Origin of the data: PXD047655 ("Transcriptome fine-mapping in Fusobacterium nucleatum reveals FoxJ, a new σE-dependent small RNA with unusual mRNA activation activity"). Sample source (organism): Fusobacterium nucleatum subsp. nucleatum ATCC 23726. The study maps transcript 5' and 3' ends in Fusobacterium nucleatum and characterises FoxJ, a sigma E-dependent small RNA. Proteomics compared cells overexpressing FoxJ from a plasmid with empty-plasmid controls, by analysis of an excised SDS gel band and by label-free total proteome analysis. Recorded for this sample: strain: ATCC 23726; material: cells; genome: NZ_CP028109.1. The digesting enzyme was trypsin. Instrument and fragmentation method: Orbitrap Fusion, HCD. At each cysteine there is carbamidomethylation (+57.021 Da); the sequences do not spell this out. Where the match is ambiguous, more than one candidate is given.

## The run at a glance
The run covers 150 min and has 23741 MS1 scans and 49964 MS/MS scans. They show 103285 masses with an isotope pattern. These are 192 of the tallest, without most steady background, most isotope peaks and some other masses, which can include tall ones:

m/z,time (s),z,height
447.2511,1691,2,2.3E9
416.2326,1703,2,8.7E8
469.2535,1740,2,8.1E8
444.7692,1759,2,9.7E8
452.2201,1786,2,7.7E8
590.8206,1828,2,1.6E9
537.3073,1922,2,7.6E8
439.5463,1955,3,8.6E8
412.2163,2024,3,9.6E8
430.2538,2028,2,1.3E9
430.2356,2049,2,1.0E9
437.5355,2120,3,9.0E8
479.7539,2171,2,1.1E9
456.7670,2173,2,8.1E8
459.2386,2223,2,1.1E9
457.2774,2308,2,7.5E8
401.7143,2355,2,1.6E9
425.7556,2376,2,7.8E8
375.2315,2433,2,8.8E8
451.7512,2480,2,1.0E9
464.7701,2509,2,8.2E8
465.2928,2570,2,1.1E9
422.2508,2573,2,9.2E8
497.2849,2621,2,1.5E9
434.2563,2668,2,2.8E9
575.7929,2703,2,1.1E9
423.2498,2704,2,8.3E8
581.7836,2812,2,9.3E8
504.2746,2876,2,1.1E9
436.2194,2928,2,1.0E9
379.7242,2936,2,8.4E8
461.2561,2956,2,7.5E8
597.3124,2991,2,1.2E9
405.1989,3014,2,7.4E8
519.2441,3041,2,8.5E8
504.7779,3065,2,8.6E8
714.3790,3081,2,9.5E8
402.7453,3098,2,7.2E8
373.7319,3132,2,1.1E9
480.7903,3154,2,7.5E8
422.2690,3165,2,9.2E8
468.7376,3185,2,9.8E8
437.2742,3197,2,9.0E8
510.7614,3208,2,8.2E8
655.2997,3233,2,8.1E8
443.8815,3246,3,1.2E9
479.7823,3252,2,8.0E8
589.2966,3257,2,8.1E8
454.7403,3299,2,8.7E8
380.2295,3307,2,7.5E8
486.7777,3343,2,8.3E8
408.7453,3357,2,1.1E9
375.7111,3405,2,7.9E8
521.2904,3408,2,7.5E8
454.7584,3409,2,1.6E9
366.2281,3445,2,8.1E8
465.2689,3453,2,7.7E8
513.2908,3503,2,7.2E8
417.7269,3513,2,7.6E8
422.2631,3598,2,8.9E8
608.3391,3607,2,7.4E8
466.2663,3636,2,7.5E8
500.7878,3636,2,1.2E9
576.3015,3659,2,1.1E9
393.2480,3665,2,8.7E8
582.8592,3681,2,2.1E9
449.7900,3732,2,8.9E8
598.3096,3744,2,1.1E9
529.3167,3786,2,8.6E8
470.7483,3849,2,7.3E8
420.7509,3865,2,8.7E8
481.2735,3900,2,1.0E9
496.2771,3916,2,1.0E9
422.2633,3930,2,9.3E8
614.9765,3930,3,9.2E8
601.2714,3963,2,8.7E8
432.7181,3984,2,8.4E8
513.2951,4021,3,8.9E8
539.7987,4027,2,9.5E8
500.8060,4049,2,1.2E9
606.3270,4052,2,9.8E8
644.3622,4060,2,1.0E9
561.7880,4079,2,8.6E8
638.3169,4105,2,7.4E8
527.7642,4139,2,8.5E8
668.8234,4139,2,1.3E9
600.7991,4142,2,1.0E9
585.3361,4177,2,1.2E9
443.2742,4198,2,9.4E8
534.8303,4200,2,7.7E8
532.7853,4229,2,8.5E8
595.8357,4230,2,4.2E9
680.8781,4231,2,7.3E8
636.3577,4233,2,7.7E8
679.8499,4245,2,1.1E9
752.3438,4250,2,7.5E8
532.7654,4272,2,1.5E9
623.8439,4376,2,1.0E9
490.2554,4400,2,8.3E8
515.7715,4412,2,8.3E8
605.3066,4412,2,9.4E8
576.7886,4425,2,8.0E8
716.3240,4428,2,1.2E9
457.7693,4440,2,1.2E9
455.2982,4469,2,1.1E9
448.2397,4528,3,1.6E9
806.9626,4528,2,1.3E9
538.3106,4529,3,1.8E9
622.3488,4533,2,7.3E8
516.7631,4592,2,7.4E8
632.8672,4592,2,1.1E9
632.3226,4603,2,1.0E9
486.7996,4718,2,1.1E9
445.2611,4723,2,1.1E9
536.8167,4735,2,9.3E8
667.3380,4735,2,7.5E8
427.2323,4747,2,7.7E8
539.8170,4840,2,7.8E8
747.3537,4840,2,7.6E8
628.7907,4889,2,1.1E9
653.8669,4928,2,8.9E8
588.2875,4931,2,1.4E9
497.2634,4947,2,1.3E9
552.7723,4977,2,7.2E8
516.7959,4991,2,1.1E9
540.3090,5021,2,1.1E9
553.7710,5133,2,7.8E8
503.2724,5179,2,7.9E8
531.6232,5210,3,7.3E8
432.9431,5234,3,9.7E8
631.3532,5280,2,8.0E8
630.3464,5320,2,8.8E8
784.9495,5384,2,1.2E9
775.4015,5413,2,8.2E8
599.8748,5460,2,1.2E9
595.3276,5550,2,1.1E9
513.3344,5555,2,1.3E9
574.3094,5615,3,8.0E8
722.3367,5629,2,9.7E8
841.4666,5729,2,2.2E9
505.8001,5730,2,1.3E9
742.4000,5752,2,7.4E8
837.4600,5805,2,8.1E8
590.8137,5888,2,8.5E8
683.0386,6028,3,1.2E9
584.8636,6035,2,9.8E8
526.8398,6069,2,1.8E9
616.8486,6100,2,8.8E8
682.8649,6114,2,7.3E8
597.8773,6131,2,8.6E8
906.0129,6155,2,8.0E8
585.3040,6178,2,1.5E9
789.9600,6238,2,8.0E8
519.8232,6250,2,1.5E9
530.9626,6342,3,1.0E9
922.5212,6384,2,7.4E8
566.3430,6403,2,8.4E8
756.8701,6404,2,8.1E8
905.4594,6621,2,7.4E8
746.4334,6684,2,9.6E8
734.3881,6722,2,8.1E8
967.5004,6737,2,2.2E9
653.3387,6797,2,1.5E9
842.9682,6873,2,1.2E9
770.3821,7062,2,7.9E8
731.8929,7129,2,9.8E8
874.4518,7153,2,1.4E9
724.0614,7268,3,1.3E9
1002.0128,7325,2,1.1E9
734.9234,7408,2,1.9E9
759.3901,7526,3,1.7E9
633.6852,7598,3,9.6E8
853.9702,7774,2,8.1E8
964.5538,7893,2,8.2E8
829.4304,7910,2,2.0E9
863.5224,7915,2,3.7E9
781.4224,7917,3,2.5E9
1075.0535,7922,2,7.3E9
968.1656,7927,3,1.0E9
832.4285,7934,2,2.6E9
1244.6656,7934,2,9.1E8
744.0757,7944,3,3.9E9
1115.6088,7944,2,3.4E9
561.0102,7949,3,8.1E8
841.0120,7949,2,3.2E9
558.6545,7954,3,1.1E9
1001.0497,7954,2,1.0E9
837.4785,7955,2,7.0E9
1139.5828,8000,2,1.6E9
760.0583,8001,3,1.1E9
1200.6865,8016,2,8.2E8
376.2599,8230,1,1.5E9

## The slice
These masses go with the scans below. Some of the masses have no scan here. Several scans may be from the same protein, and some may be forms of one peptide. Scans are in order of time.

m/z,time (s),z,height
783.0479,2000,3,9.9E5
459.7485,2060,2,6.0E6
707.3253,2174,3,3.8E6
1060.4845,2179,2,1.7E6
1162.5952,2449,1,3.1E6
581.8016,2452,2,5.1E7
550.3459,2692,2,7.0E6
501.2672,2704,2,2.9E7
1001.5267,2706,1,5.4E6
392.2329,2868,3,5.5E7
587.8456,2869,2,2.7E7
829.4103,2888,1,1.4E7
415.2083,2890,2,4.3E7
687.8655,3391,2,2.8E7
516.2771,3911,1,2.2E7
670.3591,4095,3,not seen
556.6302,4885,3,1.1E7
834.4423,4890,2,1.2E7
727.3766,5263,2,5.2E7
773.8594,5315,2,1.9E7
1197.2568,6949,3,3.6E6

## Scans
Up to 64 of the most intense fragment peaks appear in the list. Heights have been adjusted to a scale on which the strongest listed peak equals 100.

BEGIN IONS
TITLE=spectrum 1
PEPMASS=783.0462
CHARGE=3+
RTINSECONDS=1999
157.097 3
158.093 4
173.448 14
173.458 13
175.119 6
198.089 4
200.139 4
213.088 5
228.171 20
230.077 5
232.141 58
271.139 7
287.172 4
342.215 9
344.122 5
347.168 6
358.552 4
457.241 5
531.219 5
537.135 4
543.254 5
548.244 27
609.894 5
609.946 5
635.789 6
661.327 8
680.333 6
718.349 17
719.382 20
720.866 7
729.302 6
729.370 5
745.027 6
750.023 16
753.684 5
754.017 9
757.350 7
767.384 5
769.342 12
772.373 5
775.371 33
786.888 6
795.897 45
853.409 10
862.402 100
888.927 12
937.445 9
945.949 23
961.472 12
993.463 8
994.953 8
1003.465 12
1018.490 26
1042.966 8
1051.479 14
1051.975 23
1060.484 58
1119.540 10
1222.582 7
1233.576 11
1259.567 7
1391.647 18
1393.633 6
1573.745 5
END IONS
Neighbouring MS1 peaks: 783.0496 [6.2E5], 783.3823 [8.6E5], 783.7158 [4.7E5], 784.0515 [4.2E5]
Call: VKNDNADGK(me)GTNTGVSGGISNDGR (0.90)
From: Autotransporter domain-containing protein (C7Y58_04335, A0ABM6TPN3)
Matched peaks: 175.119 (y1+), 232.141 (y2+), 347.168 (y3+), 548.244 (y5+), 661.327 (y6+), 718.349 (y7+), 775.371 (y8+), 862.402 (y9+), 961.472 (y10+), 1018.490 (y11+), 1119.540 (y12+), 1233.576 (y13+), 1391.647 (y15+), 767.384 (y16++), 795.897 (y17++), 853.409 (y18++), 888.927 (y19++), 945.949 (y20++), 1003.465 (y21++), 1060.484 (y22++), 750.023 (y23+++), 228.171 (b2+), 342.215 (b3+), 457.241 (b4+), 757.350 (b7+), 786.888 (b16++), 158.093 (y1-NH3+), 531.219 (y5-NH3+), 1573.745 (y17-NH3+), 994.953 (y21-NH3++), 1051.479 (y22-H2O++), 1051.975 (y22-NH3++), 157.097 (int. GV), 200.139 (int. GK(me)), 230.077 (int. ND), 344.122 (int. NDN)

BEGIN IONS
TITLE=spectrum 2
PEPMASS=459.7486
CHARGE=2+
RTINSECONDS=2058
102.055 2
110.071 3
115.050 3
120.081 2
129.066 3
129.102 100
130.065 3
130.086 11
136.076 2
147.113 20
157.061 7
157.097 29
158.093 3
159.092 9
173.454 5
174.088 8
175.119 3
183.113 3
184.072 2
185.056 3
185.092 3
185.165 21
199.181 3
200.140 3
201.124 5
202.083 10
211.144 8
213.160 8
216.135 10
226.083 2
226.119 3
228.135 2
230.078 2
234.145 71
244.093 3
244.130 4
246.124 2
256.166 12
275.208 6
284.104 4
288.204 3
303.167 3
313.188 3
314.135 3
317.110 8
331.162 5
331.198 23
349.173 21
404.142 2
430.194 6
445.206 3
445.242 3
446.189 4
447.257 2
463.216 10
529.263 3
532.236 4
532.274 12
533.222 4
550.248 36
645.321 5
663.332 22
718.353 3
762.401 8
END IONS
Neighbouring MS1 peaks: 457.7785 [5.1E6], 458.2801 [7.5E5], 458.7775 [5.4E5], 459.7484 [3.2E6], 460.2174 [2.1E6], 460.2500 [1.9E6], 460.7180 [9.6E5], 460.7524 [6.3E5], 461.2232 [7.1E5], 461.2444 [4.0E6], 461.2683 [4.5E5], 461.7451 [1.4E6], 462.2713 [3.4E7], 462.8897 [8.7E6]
Call: GVVLSNN(deam)SK (0.99)
From: Autotransporter domain-containing protein (C7Y58_04335, A0ABM6TPN3)
Matched peaks: 147.113 (y1+), 234.145 (y2+), 349.173 (y3+), 463.216 (y4+), 550.248 (y5+), 663.332 (y6+), 762.401 (y7+), 157.097 (b2+), 256.166 (b3+), 130.086 (y1-NH3+), 216.135 (y2-H2O+), 331.162 (y3-H2O+), 445.206 (y4-H2O+), 446.189 (y4-NH3+), 532.236 (y5-H2O+), 533.222 (y5-NH3+), 645.321 (y6-H2O+), 129.102 (a2+), 174.088 (int. SN-CO), 183.113 (int. LS-H2O), 184.072 (int. SN-H2O), 185.165 (int. VL-CO), 201.124 (int. LS), 202.083 (int. SN), 213.160 (int. VL), 230.078 (int. NN(deam)), 317.110 (int. SNN(deam)), 404.142 (int. SNN(deam)S), 430.194 (int. LSNN(deam))

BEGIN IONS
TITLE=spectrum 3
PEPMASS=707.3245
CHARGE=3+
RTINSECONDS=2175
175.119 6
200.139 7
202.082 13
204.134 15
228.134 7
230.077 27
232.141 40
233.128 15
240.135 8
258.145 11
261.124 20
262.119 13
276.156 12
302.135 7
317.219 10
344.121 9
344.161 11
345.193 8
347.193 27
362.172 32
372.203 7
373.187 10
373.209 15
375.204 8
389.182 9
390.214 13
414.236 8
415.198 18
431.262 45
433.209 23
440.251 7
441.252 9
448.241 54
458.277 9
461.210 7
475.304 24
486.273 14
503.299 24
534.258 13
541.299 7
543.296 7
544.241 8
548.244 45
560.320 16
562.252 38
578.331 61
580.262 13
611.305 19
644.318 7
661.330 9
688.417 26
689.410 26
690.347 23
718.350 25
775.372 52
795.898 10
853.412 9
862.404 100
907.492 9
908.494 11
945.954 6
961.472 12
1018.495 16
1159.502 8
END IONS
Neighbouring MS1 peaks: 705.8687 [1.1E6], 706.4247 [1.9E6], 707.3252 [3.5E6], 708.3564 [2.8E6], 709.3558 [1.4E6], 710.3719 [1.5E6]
Compared with scan 1, the neutral mass is about 227.17 Da lighter. The peaks in common include scan 1's y7+, y8+, y9+, y10+, y11+, y17++, y18++ and y20++. Shifted by that mass: that scan's b4+ to 230.077 (b2+ here).
Call: NDNADGK(me)GTNTGVSGGISNDGR (0.80)
From: Autotransporter domain-containing protein (C7Y58_04335, A0ABM6TPN3), if the peptide is right
Matched peaks: 175.119 (y1+), 232.141 (y2+), 461.210 (y4+), 548.244 (y5+), 661.330 (y6+), 718.350 (y7+), 775.372 (y8+), 862.404 (y9+), 961.472 (y10+), 1018.495 (y11+), 795.898 (y17++), 853.412 (y18++), 945.954 (y20++), 230.077 (b2+), 344.121 (b3+), 1159.502 (b12+), 202.082 (a2+), 228.134 (int. GGI), 240.135 (int. TGV-H2O), 258.145 (int. TGV)

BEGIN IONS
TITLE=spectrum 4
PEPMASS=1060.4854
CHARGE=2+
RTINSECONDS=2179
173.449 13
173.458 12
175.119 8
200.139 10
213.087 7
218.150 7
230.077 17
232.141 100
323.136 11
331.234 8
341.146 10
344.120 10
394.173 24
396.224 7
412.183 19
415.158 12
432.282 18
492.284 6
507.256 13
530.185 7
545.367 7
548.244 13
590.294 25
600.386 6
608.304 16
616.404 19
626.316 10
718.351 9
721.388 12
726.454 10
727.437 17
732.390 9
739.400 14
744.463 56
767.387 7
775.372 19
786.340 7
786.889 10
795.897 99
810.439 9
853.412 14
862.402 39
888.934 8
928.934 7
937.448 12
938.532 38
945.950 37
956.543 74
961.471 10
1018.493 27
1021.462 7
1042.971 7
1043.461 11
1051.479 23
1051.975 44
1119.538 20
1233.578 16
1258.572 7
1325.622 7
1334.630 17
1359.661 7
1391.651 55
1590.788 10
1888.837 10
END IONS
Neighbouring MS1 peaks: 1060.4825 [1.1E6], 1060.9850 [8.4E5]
Compared with scan 1, the neutral mass is about 227.16 Da lighter. Shared peaks include that scan's y12+, y13+, y15+, y16++, y17++, y18++, y19++ and y20++. Moved by the same mass: scan 1's b4+ to 230.077 (b2+ here), b7+ to 530.185 (b5+ here).
Call: NDNADGK(me)GTNTGVSGGISNDGR (0.90)
From: Autotransporter domain-containing protein (C7Y58_04335, A0ABM6TPN3)
Matched peaks: 175.119 (y1+), 232.141 (y2+), 548.244 (y5+), 718.351 (y7+), 775.372 (y8+), 862.402 (y9+), 961.471 (y10+), 1018.493 (y11+), 1119.538 (y12+), 1233.578 (y13+), 1334.630 (y14+), 1391.651 (y15+), 767.387 (y16++), 1590.788 (y17+), 795.897 (y17++), 853.412 (y18++), 888.934 (y19++), 945.950 (y20++), 230.077 (b2+), 344.120 (b3+), 415.158 (b4+), 530.185 (b5+), 786.340 (b8+), 1258.572 (b13+), 1888.837 (b20+), 786.889 (y17-H2O++), 1051.479 (precursor-H2O++), 1051.975 (precursor-NH3++), 200.139 (int. GK(me))

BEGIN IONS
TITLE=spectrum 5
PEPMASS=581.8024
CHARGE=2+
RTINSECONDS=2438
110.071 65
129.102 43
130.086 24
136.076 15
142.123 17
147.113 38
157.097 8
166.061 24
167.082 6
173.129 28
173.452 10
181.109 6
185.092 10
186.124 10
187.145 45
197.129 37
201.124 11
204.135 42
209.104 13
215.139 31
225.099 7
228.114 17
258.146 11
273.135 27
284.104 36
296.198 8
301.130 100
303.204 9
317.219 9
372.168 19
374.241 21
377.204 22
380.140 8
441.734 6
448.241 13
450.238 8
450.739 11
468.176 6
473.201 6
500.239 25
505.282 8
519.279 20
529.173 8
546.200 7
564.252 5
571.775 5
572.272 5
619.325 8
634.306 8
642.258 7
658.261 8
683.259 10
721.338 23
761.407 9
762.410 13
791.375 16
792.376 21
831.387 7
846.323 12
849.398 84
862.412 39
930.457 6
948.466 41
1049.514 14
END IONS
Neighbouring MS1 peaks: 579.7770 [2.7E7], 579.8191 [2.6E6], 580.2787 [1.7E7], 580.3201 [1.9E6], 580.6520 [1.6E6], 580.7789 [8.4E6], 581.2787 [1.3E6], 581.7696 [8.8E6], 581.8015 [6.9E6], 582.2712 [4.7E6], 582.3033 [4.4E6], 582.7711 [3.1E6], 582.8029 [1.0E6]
Call: ITVGASDAATEK (0.99)
From: Autotransporter domain-containing protein (C7Y58_04335, A0ABM6TPN3)
Matched peaks: 147.113 (y1+), 377.204 (y3+), 448.241 (y4+), 519.279 (y5+), 634.306 (y6+), 721.338 (y7+), 792.376 (y8+), 849.398 (y9+), 948.466 (y10+), 1049.514 (y11+), 215.139 (b2+), 129.102 (y1-H2O+), 130.086 (y1-NH3+), 258.146 (y2-H2O+), 831.387 (y9-H2O+), 930.457 (y10-H2O+), 197.129 (b2-H2O+), 296.198 (b3-H2O+), 187.145 (a2+)

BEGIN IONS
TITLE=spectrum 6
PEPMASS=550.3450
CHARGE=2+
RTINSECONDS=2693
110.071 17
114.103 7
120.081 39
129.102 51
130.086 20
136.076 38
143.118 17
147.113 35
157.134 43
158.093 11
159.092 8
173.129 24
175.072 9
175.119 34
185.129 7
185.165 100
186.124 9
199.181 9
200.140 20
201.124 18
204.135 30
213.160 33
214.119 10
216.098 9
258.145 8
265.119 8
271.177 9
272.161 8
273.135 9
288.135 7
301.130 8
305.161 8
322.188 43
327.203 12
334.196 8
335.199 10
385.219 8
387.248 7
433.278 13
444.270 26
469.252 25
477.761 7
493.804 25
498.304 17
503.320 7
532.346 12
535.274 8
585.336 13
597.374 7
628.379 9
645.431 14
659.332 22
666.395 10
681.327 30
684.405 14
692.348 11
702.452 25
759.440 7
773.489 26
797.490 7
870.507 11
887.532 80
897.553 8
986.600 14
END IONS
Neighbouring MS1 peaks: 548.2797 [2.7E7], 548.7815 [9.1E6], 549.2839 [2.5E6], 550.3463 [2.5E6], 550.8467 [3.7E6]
Call: IVNAGK(me)ISVGK (0.90)
From: Autotransporter domain-containing protein (C7Y58_04335, A0ABM6TPN3)
Matched peaks: 147.113 (y1+), 204.135 (y2+), 503.320 (y5+), 645.431 (y6+), 702.452 (y7+), 773.489 (y8+), 387.248 (y8++), 887.532 (y9+), 444.270 (y9++), 986.600 (y10+), 493.804 (y10++), 213.160 (b2+), 327.203 (b3+), 597.374 (b6+), 797.490 (b8+), 129.102 (y1-H2O+), 130.086 (y1-NH3+), 186.124 (y2-H2O+), 870.507 (y9-NH3+), 185.165 (a2+), 271.177 (int. AGK(me)), 385.219 (int. NAGK(me))

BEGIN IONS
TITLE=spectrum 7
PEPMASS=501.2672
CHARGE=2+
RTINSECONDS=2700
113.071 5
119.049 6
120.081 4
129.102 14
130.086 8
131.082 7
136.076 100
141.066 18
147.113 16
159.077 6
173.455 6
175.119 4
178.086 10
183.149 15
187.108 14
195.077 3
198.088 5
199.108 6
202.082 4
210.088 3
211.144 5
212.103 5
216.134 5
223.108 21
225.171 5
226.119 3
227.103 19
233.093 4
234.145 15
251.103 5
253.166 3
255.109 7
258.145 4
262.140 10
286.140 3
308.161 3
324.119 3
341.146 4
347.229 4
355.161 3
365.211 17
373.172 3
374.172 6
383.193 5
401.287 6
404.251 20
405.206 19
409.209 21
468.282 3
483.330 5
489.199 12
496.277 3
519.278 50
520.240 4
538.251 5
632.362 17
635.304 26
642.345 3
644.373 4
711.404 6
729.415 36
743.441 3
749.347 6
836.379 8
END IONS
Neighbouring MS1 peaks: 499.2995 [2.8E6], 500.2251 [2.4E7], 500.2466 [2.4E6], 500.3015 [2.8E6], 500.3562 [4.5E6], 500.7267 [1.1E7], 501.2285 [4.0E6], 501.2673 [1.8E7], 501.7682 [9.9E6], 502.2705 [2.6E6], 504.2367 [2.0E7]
Call: GTNPIN(deam)GLSK (0.99)
From: Autotransporter domain-containing protein (C7Y58_04335, A0ABM6TPN3)
Matched peaks: 147.113 (y1+), 234.145 (y2+), 347.229 (y3+), 404.251 (y4+), 519.278 (y5+), 632.362 (y6+), 729.415 (y7+), 365.211 (y7++), 159.077 (b2+), 129.102 (y1-H2O+), 130.086 (y1-NH3+), 216.134 (y2-H2O+), 711.404 (y7-H2O+), 141.066 (b2-H2O+), 255.109 (b3-H2O+), 131.082 (a2+), 258.145 (int. GLS), 286.140 (int. IN(deam)G), 373.172 (int. N(deam)GLS), 383.193 (int. PIN(deam)G), 496.277 (int. PIN(deam)GL)

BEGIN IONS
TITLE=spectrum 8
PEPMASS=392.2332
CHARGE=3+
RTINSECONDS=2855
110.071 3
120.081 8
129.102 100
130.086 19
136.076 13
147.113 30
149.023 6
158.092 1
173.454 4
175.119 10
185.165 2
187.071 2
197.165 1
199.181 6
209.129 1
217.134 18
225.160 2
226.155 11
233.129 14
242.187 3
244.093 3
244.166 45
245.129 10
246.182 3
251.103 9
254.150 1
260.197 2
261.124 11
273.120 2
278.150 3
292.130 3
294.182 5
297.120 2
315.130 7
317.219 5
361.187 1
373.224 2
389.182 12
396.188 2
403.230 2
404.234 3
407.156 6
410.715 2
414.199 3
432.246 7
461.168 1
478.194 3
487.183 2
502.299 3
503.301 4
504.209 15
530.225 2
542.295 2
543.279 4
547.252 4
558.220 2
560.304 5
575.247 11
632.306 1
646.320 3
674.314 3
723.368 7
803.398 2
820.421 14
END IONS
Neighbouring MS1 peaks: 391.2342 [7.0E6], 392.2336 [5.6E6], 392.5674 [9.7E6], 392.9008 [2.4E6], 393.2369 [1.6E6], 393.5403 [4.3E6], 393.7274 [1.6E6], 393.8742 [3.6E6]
Call: ILKPYQDAVK (0.99)
From: Autotransporter domain-containing protein (C7Y58_04335, A0ABM6TPN3)
Matched peaks: 147.113 (y1+), 246.182 (y2+), 317.219 (y3+), 432.246 (y4+), 560.304 (y5+), 723.368 (y6+), 820.421 (y7+), 410.715 (y7++), 129.102 (y1-H2O+), 130.086 (y1-NH3+), 542.295 (y5-H2O+), 543.279 (y5-NH3+), 803.398 (y7-NH3+), 199.181 (a2+), 315.130 (int. QDA), 389.182 (int. PYQ), 407.156 (int. YQD), 414.199 (int. QDAV), 478.194 (int. YQDA), 502.299 (int. LKPY), 504.209 (int. PYQD), 575.247 (int. PYQDA), 674.314 (int. PYQDAV), 136.076 (imm(Y))

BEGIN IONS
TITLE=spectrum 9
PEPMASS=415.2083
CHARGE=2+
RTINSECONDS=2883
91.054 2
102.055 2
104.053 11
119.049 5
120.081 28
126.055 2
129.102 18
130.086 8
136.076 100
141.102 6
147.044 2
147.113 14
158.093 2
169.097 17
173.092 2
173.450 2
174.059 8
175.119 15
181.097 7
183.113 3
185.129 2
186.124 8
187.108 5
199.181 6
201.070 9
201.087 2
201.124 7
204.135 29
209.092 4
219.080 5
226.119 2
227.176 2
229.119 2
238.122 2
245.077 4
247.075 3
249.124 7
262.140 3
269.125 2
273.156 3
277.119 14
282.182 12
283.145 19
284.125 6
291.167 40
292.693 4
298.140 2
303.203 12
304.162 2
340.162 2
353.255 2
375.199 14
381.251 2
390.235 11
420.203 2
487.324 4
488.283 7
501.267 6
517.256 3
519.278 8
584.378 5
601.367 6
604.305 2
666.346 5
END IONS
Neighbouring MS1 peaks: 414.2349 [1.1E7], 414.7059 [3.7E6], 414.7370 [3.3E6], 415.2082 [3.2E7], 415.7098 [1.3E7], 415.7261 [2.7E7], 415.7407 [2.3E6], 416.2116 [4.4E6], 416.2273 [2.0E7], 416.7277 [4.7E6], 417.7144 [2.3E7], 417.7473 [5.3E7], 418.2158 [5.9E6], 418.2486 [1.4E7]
Call: YFEVSGK (0.99)
From: Autotransporter domain-containing protein (C7Y58_04335, A0ABM6TPN3)
Matched peaks: 147.113 (y1+), 204.135 (y2+), 291.167 (y3+), 390.235 (y4+), 519.278 (y5+), 666.346 (y6+), 129.102 (y1-H2O+), 130.086 (y1-NH3+), 186.124 (y2-H2O+), 187.108 (y2-NH3+), 273.156 (y3-H2O+), 501.267 (y5-H2O+), 283.145 (a2+), 201.124 (int. EV-CO), 229.119 (int. EV), 249.124 (int. FE-CO), 277.119 (int. FE), 102.055 (imm(E)), 120.081 (imm(F)), 136.076 (imm(Y))

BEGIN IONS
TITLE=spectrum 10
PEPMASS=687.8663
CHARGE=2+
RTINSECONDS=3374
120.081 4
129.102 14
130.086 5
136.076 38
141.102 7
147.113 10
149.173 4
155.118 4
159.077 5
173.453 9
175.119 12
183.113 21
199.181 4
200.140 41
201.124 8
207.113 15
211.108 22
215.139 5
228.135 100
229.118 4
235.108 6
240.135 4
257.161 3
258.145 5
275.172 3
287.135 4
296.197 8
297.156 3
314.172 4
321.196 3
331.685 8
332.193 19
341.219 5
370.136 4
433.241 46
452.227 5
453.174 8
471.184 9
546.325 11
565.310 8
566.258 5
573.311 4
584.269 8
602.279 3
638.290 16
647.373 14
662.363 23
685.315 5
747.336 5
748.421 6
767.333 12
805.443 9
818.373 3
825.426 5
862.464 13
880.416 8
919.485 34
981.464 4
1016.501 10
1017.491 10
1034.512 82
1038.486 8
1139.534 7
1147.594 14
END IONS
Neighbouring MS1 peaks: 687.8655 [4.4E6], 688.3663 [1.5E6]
Call: ININ(deam)GGGTTITGQK (0.99)
From: Autotransporter domain-containing protein (C7Y58_04335, A0ABM6TPN3)
Matched peaks: 147.113 (y1+), 275.172 (y2+), 332.193 (y3+), 433.241 (y4+), 546.325 (y5+), 647.373 (y6+), 748.421 (y7+), 805.443 (y8+), 862.464 (y9+), 919.485 (y10+), 1034.512 (y11+), 1147.594 (y12+), 228.135 (b2+), 341.219 (b3+), 129.102 (y1-H2O+), 130.086 (y1-NH3+), 257.161 (y2-H2O+), 258.145 (y2-NH3+), 1016.501 (y11-H2O+), 1017.491 (y11-NH3+), 211.108 (b2-NH3+), 200.140 (a2+), 159.077 (int. GT), 201.124 (int. IN(deam)-CO), 215.139 (int. TI), 229.118 (int. IN(deam)), 287.135 (int. TGQ)

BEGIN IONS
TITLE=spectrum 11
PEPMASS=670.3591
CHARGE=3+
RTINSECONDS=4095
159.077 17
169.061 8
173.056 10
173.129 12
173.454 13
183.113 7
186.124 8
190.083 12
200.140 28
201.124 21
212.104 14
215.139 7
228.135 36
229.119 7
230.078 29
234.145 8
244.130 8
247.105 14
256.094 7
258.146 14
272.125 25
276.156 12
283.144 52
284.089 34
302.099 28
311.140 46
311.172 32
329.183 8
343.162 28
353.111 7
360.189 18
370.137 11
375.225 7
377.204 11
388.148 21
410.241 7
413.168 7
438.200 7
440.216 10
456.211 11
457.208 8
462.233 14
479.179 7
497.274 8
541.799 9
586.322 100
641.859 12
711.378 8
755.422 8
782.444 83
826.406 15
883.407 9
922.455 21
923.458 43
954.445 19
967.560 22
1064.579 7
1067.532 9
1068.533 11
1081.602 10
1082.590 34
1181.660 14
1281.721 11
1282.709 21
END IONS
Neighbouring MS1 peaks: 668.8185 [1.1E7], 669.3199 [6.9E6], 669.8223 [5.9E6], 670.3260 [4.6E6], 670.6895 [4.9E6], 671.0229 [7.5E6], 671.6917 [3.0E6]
Call: GTNDINITVNGKPVPNVEK (0.99)
From: Autotransporter domain-containing protein (C7Y58_04335, A0ABM6TPN3)
Matched peaks: 276.156 (y2+), 375.225 (y3+), 586.322 (y5+), 782.444 (y7+), 967.560 (y9+), 1081.602 (y10+), 1281.721 (y12+), 159.077 (b2+), 388.148 (b4+), 258.146 (y2-H2O+), 1064.579 (y10-NH3+), 256.094 (b3-NH3+), 370.137 (b4-H2O+), 311.172 (int. VPN), 329.183 (int. NIT), 343.162 (int. NDI), 410.241 (int. VPNV), 440.216 (int. PNVE), 457.208 (int. NDIN)

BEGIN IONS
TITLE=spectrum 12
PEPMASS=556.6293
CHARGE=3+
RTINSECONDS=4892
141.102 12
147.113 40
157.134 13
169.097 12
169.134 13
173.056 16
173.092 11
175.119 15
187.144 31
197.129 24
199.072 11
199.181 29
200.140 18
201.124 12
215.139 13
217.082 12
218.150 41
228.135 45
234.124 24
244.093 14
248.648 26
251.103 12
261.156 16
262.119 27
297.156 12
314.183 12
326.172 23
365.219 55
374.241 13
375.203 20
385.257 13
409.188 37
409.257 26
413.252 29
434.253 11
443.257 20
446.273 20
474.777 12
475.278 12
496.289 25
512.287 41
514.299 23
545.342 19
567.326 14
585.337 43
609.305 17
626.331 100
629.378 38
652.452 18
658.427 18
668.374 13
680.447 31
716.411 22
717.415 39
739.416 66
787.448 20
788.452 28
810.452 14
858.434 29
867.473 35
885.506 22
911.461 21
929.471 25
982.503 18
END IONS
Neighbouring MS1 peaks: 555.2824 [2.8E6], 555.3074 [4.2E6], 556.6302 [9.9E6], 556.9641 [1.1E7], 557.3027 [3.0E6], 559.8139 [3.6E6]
Call: KANVTATDGAINFFAK (0.99)
From: Autotransporter domain-containing protein (C7Y58_04335, A0ABM6TPN3)
Matched peaks: 147.113 (y1+), 218.150 (y2+), 365.219 (y3+), 512.287 (y4+), 626.331 (y5+), 739.416 (y6+), 810.452 (y7+), 867.473 (y8+), 982.503 (y9+), 200.140 (b2+), 314.183 (b3+), 413.252 (b4+), 514.299 (b5+), 585.337 (b6+), 858.434 (b9+), 929.471 (b10+), 201.124 (y2-NH3+), 609.305 (y5-NH3+), 297.156 (b3-NH3+), 496.289 (b5-H2O+), 248.648 (b5-H2O++), 567.326 (b6-H2O+), 668.374 (b7-H2O+), 911.461 (b10-H2O+), 385.257 (a4+), 173.056 (int. DG), 173.092 (int. TA), 199.072 (int. TD-H2O), 217.082 (int. TD), 228.135 (int. IN), 234.124 (int. NF-CO), 244.093 (int. DGA), 262.119 (int. NF), 375.203 (int. INF), 409.188 (int. NFF)
Probable second peptide in the scan: LIPATLELGGK (2+, m/z 556.34): 261.156 (y3+), 374.241 (y4+), 717.415 (y7+), 788.452 (y8+), 885.506 (y9+)

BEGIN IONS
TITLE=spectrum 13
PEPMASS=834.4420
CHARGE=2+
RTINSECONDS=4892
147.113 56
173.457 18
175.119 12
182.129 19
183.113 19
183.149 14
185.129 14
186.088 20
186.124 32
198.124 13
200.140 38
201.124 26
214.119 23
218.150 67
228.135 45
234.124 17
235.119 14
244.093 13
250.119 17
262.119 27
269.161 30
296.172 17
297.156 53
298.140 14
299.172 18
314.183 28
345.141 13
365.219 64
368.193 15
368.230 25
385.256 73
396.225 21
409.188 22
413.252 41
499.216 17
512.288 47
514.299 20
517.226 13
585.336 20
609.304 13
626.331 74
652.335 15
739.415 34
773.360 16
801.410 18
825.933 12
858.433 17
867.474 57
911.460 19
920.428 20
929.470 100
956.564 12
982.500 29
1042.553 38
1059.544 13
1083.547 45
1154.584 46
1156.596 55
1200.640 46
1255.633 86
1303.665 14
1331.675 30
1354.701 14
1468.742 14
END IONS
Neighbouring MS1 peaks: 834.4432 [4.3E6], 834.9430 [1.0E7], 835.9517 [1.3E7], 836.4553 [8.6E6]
Same neutral mass as scan 12, in a different charge state and at about the same time. The peaks in common include that scan's y1+, y2+, y3+, y4+, y5+, y6+, y8+ and y9+.
Call: KANVTATDGAINFFAK (0.99)
From: Autotransporter domain-containing protein (C7Y58_04335, A0ABM6TPN3)
Matched peaks: 147.113 (y1+), 218.150 (y2+), 365.219 (y3+), 512.288 (y4+), 626.331 (y5+), 739.415 (y6+), 867.474 (y8+), 982.500 (y9+), 1083.547 (y10+), 1154.584 (y11+), 1255.633 (y12+), 1354.701 (y13+), 1468.742 (y14+), 200.140 (b2+), 314.183 (b3+), 413.252 (b4+), 514.299 (b5+), 585.336 (b6+), 801.410 (b8+), 858.433 (b9+), 929.470 (b10+), 1042.553 (b11+), 1156.596 (b12+), 1303.665 (b13+), 652.335 (b13++), 201.124 (y2-NH3+), 609.304 (y5-NH3+), 182.129 (b2-H2O+), 183.113 (b2-NH3+), 296.172 (b3-H2O+), 297.156 (b3-NH3+), 396.225 (b4-NH3+), 911.460 (b10-H2O+), 385.256 (a4+), 825.933 (precursor-NH3++), 185.129 (int. AI), 186.088 (int. AN), 186.124 (int. NV-CO), 214.119 (int. NV), 228.135 (int. IN), 234.124 (int. NF-CO), 244.093 (int. DGA), 262.119 (int. NF), 299.172 (int. AIN), 345.141 (int. ATDG), 409.188 (int. NFF)

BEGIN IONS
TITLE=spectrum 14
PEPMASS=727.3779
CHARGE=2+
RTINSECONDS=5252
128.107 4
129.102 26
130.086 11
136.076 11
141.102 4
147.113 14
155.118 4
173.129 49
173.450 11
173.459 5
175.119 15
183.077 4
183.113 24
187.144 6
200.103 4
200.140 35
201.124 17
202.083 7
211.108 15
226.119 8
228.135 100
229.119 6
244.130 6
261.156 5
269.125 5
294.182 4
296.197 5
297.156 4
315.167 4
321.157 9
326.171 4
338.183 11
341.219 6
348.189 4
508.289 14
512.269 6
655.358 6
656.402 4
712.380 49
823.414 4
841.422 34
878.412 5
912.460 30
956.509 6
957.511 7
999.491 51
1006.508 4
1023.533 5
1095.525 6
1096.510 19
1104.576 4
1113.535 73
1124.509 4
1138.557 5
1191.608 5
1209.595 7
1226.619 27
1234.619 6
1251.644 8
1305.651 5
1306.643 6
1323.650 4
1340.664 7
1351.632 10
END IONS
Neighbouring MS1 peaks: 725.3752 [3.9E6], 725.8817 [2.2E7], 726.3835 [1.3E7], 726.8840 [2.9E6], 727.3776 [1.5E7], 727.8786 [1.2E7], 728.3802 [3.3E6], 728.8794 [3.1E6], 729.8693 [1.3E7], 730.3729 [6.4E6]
Call: ININSAEGFGIYR (0.99)
From: Autotransporter domain-containing protein (C7Y58_04335, A0ABM6TPN3)
Matched peaks: 175.119 (y1+), 338.183 (y2+), 508.289 (y4+), 655.358 (y5+), 712.380 (y6+), 841.422 (y7+), 912.460 (y8+), 999.491 (y9+), 1113.535 (y10+), 1226.619 (y11+), 1340.664 (y12+), 228.135 (b2+), 341.219 (b3+), 321.157 (y2-NH3+), 823.414 (y7-H2O+), 1095.525 (y10-H2O+), 1096.510 (y10-NH3+), 1209.595 (y11-NH3+), 211.108 (b2-NH3+), 200.140 (a2+), 202.083 (int. NS), 297.156 (int. INS-H2O), 315.167 (int. INS), 136.076 (imm(Y))

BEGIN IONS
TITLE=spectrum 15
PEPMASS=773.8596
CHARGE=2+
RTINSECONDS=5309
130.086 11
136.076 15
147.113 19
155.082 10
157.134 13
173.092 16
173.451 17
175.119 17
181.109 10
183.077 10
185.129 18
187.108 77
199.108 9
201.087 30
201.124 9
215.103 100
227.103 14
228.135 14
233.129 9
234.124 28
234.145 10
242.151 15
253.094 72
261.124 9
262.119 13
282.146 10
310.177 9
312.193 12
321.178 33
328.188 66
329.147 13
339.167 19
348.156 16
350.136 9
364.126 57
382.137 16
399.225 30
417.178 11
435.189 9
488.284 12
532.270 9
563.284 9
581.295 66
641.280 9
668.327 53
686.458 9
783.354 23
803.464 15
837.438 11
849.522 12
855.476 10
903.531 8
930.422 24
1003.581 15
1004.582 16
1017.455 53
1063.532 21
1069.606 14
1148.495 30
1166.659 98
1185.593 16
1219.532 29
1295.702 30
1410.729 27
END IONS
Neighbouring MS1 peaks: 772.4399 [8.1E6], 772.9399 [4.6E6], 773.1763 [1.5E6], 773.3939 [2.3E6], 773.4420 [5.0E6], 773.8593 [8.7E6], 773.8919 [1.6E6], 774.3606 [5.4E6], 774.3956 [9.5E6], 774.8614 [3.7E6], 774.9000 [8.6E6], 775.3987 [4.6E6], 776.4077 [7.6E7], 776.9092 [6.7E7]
Call: DVIAMSFDSPYSSK (0.99)
From: Autotransporter domain-containing protein (C7Y58_04335, A0ABM6TPN3)
Matched peaks: 147.113 (y1+), 234.145 (y2+), 321.178 (y3+), 581.295 (y5+), 668.327 (y6+), 783.354 (y7+), 930.422 (y8+), 1017.455 (y9+), 1148.495 (y10+), 1219.532 (y11+), 215.103 (b2+), 328.188 (b3+), 399.225 (b4+), 130.086 (y1-NH3+), 563.284 (y5-H2O+), 310.177 (b3-H2O+), 187.108 (a2+), 157.134 (int. IA-CO), 185.129 (int. IA), 233.129 (int. PY-CO), 261.124 (int. PY), 348.156 (int. SPY), 350.136 (int. SFD), 435.189 (int. SPYS), 136.076 (imm(Y))
Probable second peptide in the scan: HDEPGYYSVLLVR (2+, m/z 774.40): 175.119 (y1+), 253.094 (b2+), 382.137 (b3+), 686.458 (y6+), 849.522 (y7+), 1069.606 (y9+), 1166.659 (y10+), 1295.702 (y11+), 1410.729 (y12+)

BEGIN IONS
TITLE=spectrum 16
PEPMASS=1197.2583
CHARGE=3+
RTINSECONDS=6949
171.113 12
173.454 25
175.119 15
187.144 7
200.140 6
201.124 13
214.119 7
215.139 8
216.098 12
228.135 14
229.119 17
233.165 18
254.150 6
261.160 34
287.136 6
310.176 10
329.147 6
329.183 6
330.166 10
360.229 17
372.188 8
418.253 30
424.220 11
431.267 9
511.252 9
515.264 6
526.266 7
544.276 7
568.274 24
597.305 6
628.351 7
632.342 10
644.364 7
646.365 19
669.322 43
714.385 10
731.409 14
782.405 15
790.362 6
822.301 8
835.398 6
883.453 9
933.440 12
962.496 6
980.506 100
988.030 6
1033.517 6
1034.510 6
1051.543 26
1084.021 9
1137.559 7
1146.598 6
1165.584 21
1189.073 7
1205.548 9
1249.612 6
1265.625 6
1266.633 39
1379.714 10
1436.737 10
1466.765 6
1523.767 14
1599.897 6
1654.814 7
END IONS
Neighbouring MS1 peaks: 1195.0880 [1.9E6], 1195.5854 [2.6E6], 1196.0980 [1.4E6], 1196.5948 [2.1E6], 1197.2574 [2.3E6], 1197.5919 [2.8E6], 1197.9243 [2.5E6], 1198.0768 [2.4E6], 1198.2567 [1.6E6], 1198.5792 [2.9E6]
Call: LFVASNVGMNLSDTSATNLMSGITNAPTITGSNYK (0.99)
From: Autotransporter domain-containing protein (C7Y58_04335, A0ABM6TPN3)
Matched peaks: 310.176 (y2+), 424.220 (y3+), 511.252 (y4+), 568.274 (y5+), 669.322 (y6+), 782.405 (y7+), 883.453 (y8+), 980.506 (y9+), 1051.543 (y10+), 1165.584 (y11+), 1266.633 (y12+), 1379.714 (y13+), 1436.737 (y14+), 1523.767 (y15+), 1654.814 (y16+), 261.160 (b2+), 360.229 (b3+), 431.267 (b4+), 632.342 (b6+), 731.409 (b7+), 1033.517 (b10+), 1146.598 (b11+), 962.496 (y9-H2O+), 1034.510 (y10-NH3+), 1249.612 (y12-NH3+), 714.385 (b7-NH3+), 233.165 (a2+), 171.113 (int. VA), 187.144 (int. IT-CO), 200.140 (int. NL-CO), 201.124 (int. LS), 214.119 (int. NV), 215.139 (int. IT), 216.098 (int. TN), 228.135 (int. NL), 287.136 (int. ATN), 329.183 (int. TNL), 372.188 (int. VASN)

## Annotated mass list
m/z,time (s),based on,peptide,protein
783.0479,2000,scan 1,VKNDNADGK(me)GTNTGVSGGISNDGR,Autotransporter domain-containing protein (A0ABM6TPN3)
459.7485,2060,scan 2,GVVLSNN(deam)SK,Autotransporter domain-containing protein (A0ABM6TPN3)
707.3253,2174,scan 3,NDNADGK(me)GTNTGVSGGISNDGR (uncertain),"Autotransporter domain-containing protein (A0ABM6TPN3), if the peptide is right"
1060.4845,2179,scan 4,NDNADGK(me)GTNTGVSGGISNDGR,Autotransporter domain-containing protein (A0ABM6TPN3)
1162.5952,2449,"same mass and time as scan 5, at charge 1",ITVGASDAATEK,Autotransporter domain-containing protein (A0ABM6TPN3)
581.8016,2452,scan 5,ITVGASDAATEK,Autotransporter domain-containing protein (A0ABM6TPN3)
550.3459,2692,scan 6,IVNAGK(me)ISVGK,Autotransporter domain-containing protein (A0ABM6TPN3)
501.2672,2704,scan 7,GTNPIN(deam)GLSK,Autotransporter domain-containing protein (A0ABM6TPN3)
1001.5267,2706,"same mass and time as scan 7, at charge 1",GTNPIN(deam)GLSK,Autotransporter domain-containing protein (A0ABM6TPN3)
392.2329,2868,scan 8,ILKPYQDAVK,Autotransporter domain-containing protein (A0ABM6TPN3)
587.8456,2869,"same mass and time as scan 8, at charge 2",ILKPYQDAVK,Autotransporter domain-containing protein (A0ABM6TPN3)
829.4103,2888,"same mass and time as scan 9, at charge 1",YFEVSGK,Autotransporter domain-containing protein (A0ABM6TPN3)
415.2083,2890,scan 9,YFEVSGK,Autotransporter domain-containing protein (A0ABM6TPN3)
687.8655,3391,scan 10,ININ(deam)GGGTTITGQK,Autotransporter domain-containing protein (A0ABM6TPN3)
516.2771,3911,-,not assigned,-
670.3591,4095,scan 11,GTNDINITVNGKPVPNVEK,Autotransporter domain-containing protein (A0ABM6TPN3)
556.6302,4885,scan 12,KANVTATDGAINFFAK,Autotransporter domain-containing protein (A0ABM6TPN3)
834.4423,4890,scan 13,KANVTATDGAINFFAK,Autotransporter domain-containing protein (A0ABM6TPN3)
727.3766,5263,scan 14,ININSAEGFGIYR,Autotransporter domain-containing protein (A0ABM6TPN3)
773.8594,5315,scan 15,DVIAMSFDSPYSSK,Autotransporter domain-containing protein (A0ABM6TPN3)
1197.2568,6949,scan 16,LFVASNVGMNLSDTSATNLMSGITNAPTITGSNYK,Autotransporter domain-containing protein (A0ABM6TPN3)

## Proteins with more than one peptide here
- Scans 1, 2, 4, 5, 6, 7, 8, 9, 10, 11, 12, 13, 14, 15 and 16: 14 peptides of Autotransporter domain-containing protein (C7Y58_04335, A0ABM6TPN3). These scans cover residues 847-862, 866-879, 958-992, 1087-1097, 1141-1164, 1171-1184, 1426-1437, 1522-1530, 1539-1551, 1601-1619, 1644-1653 and 1675-1691 of its 2105 residues. Scan 3 may belong here too.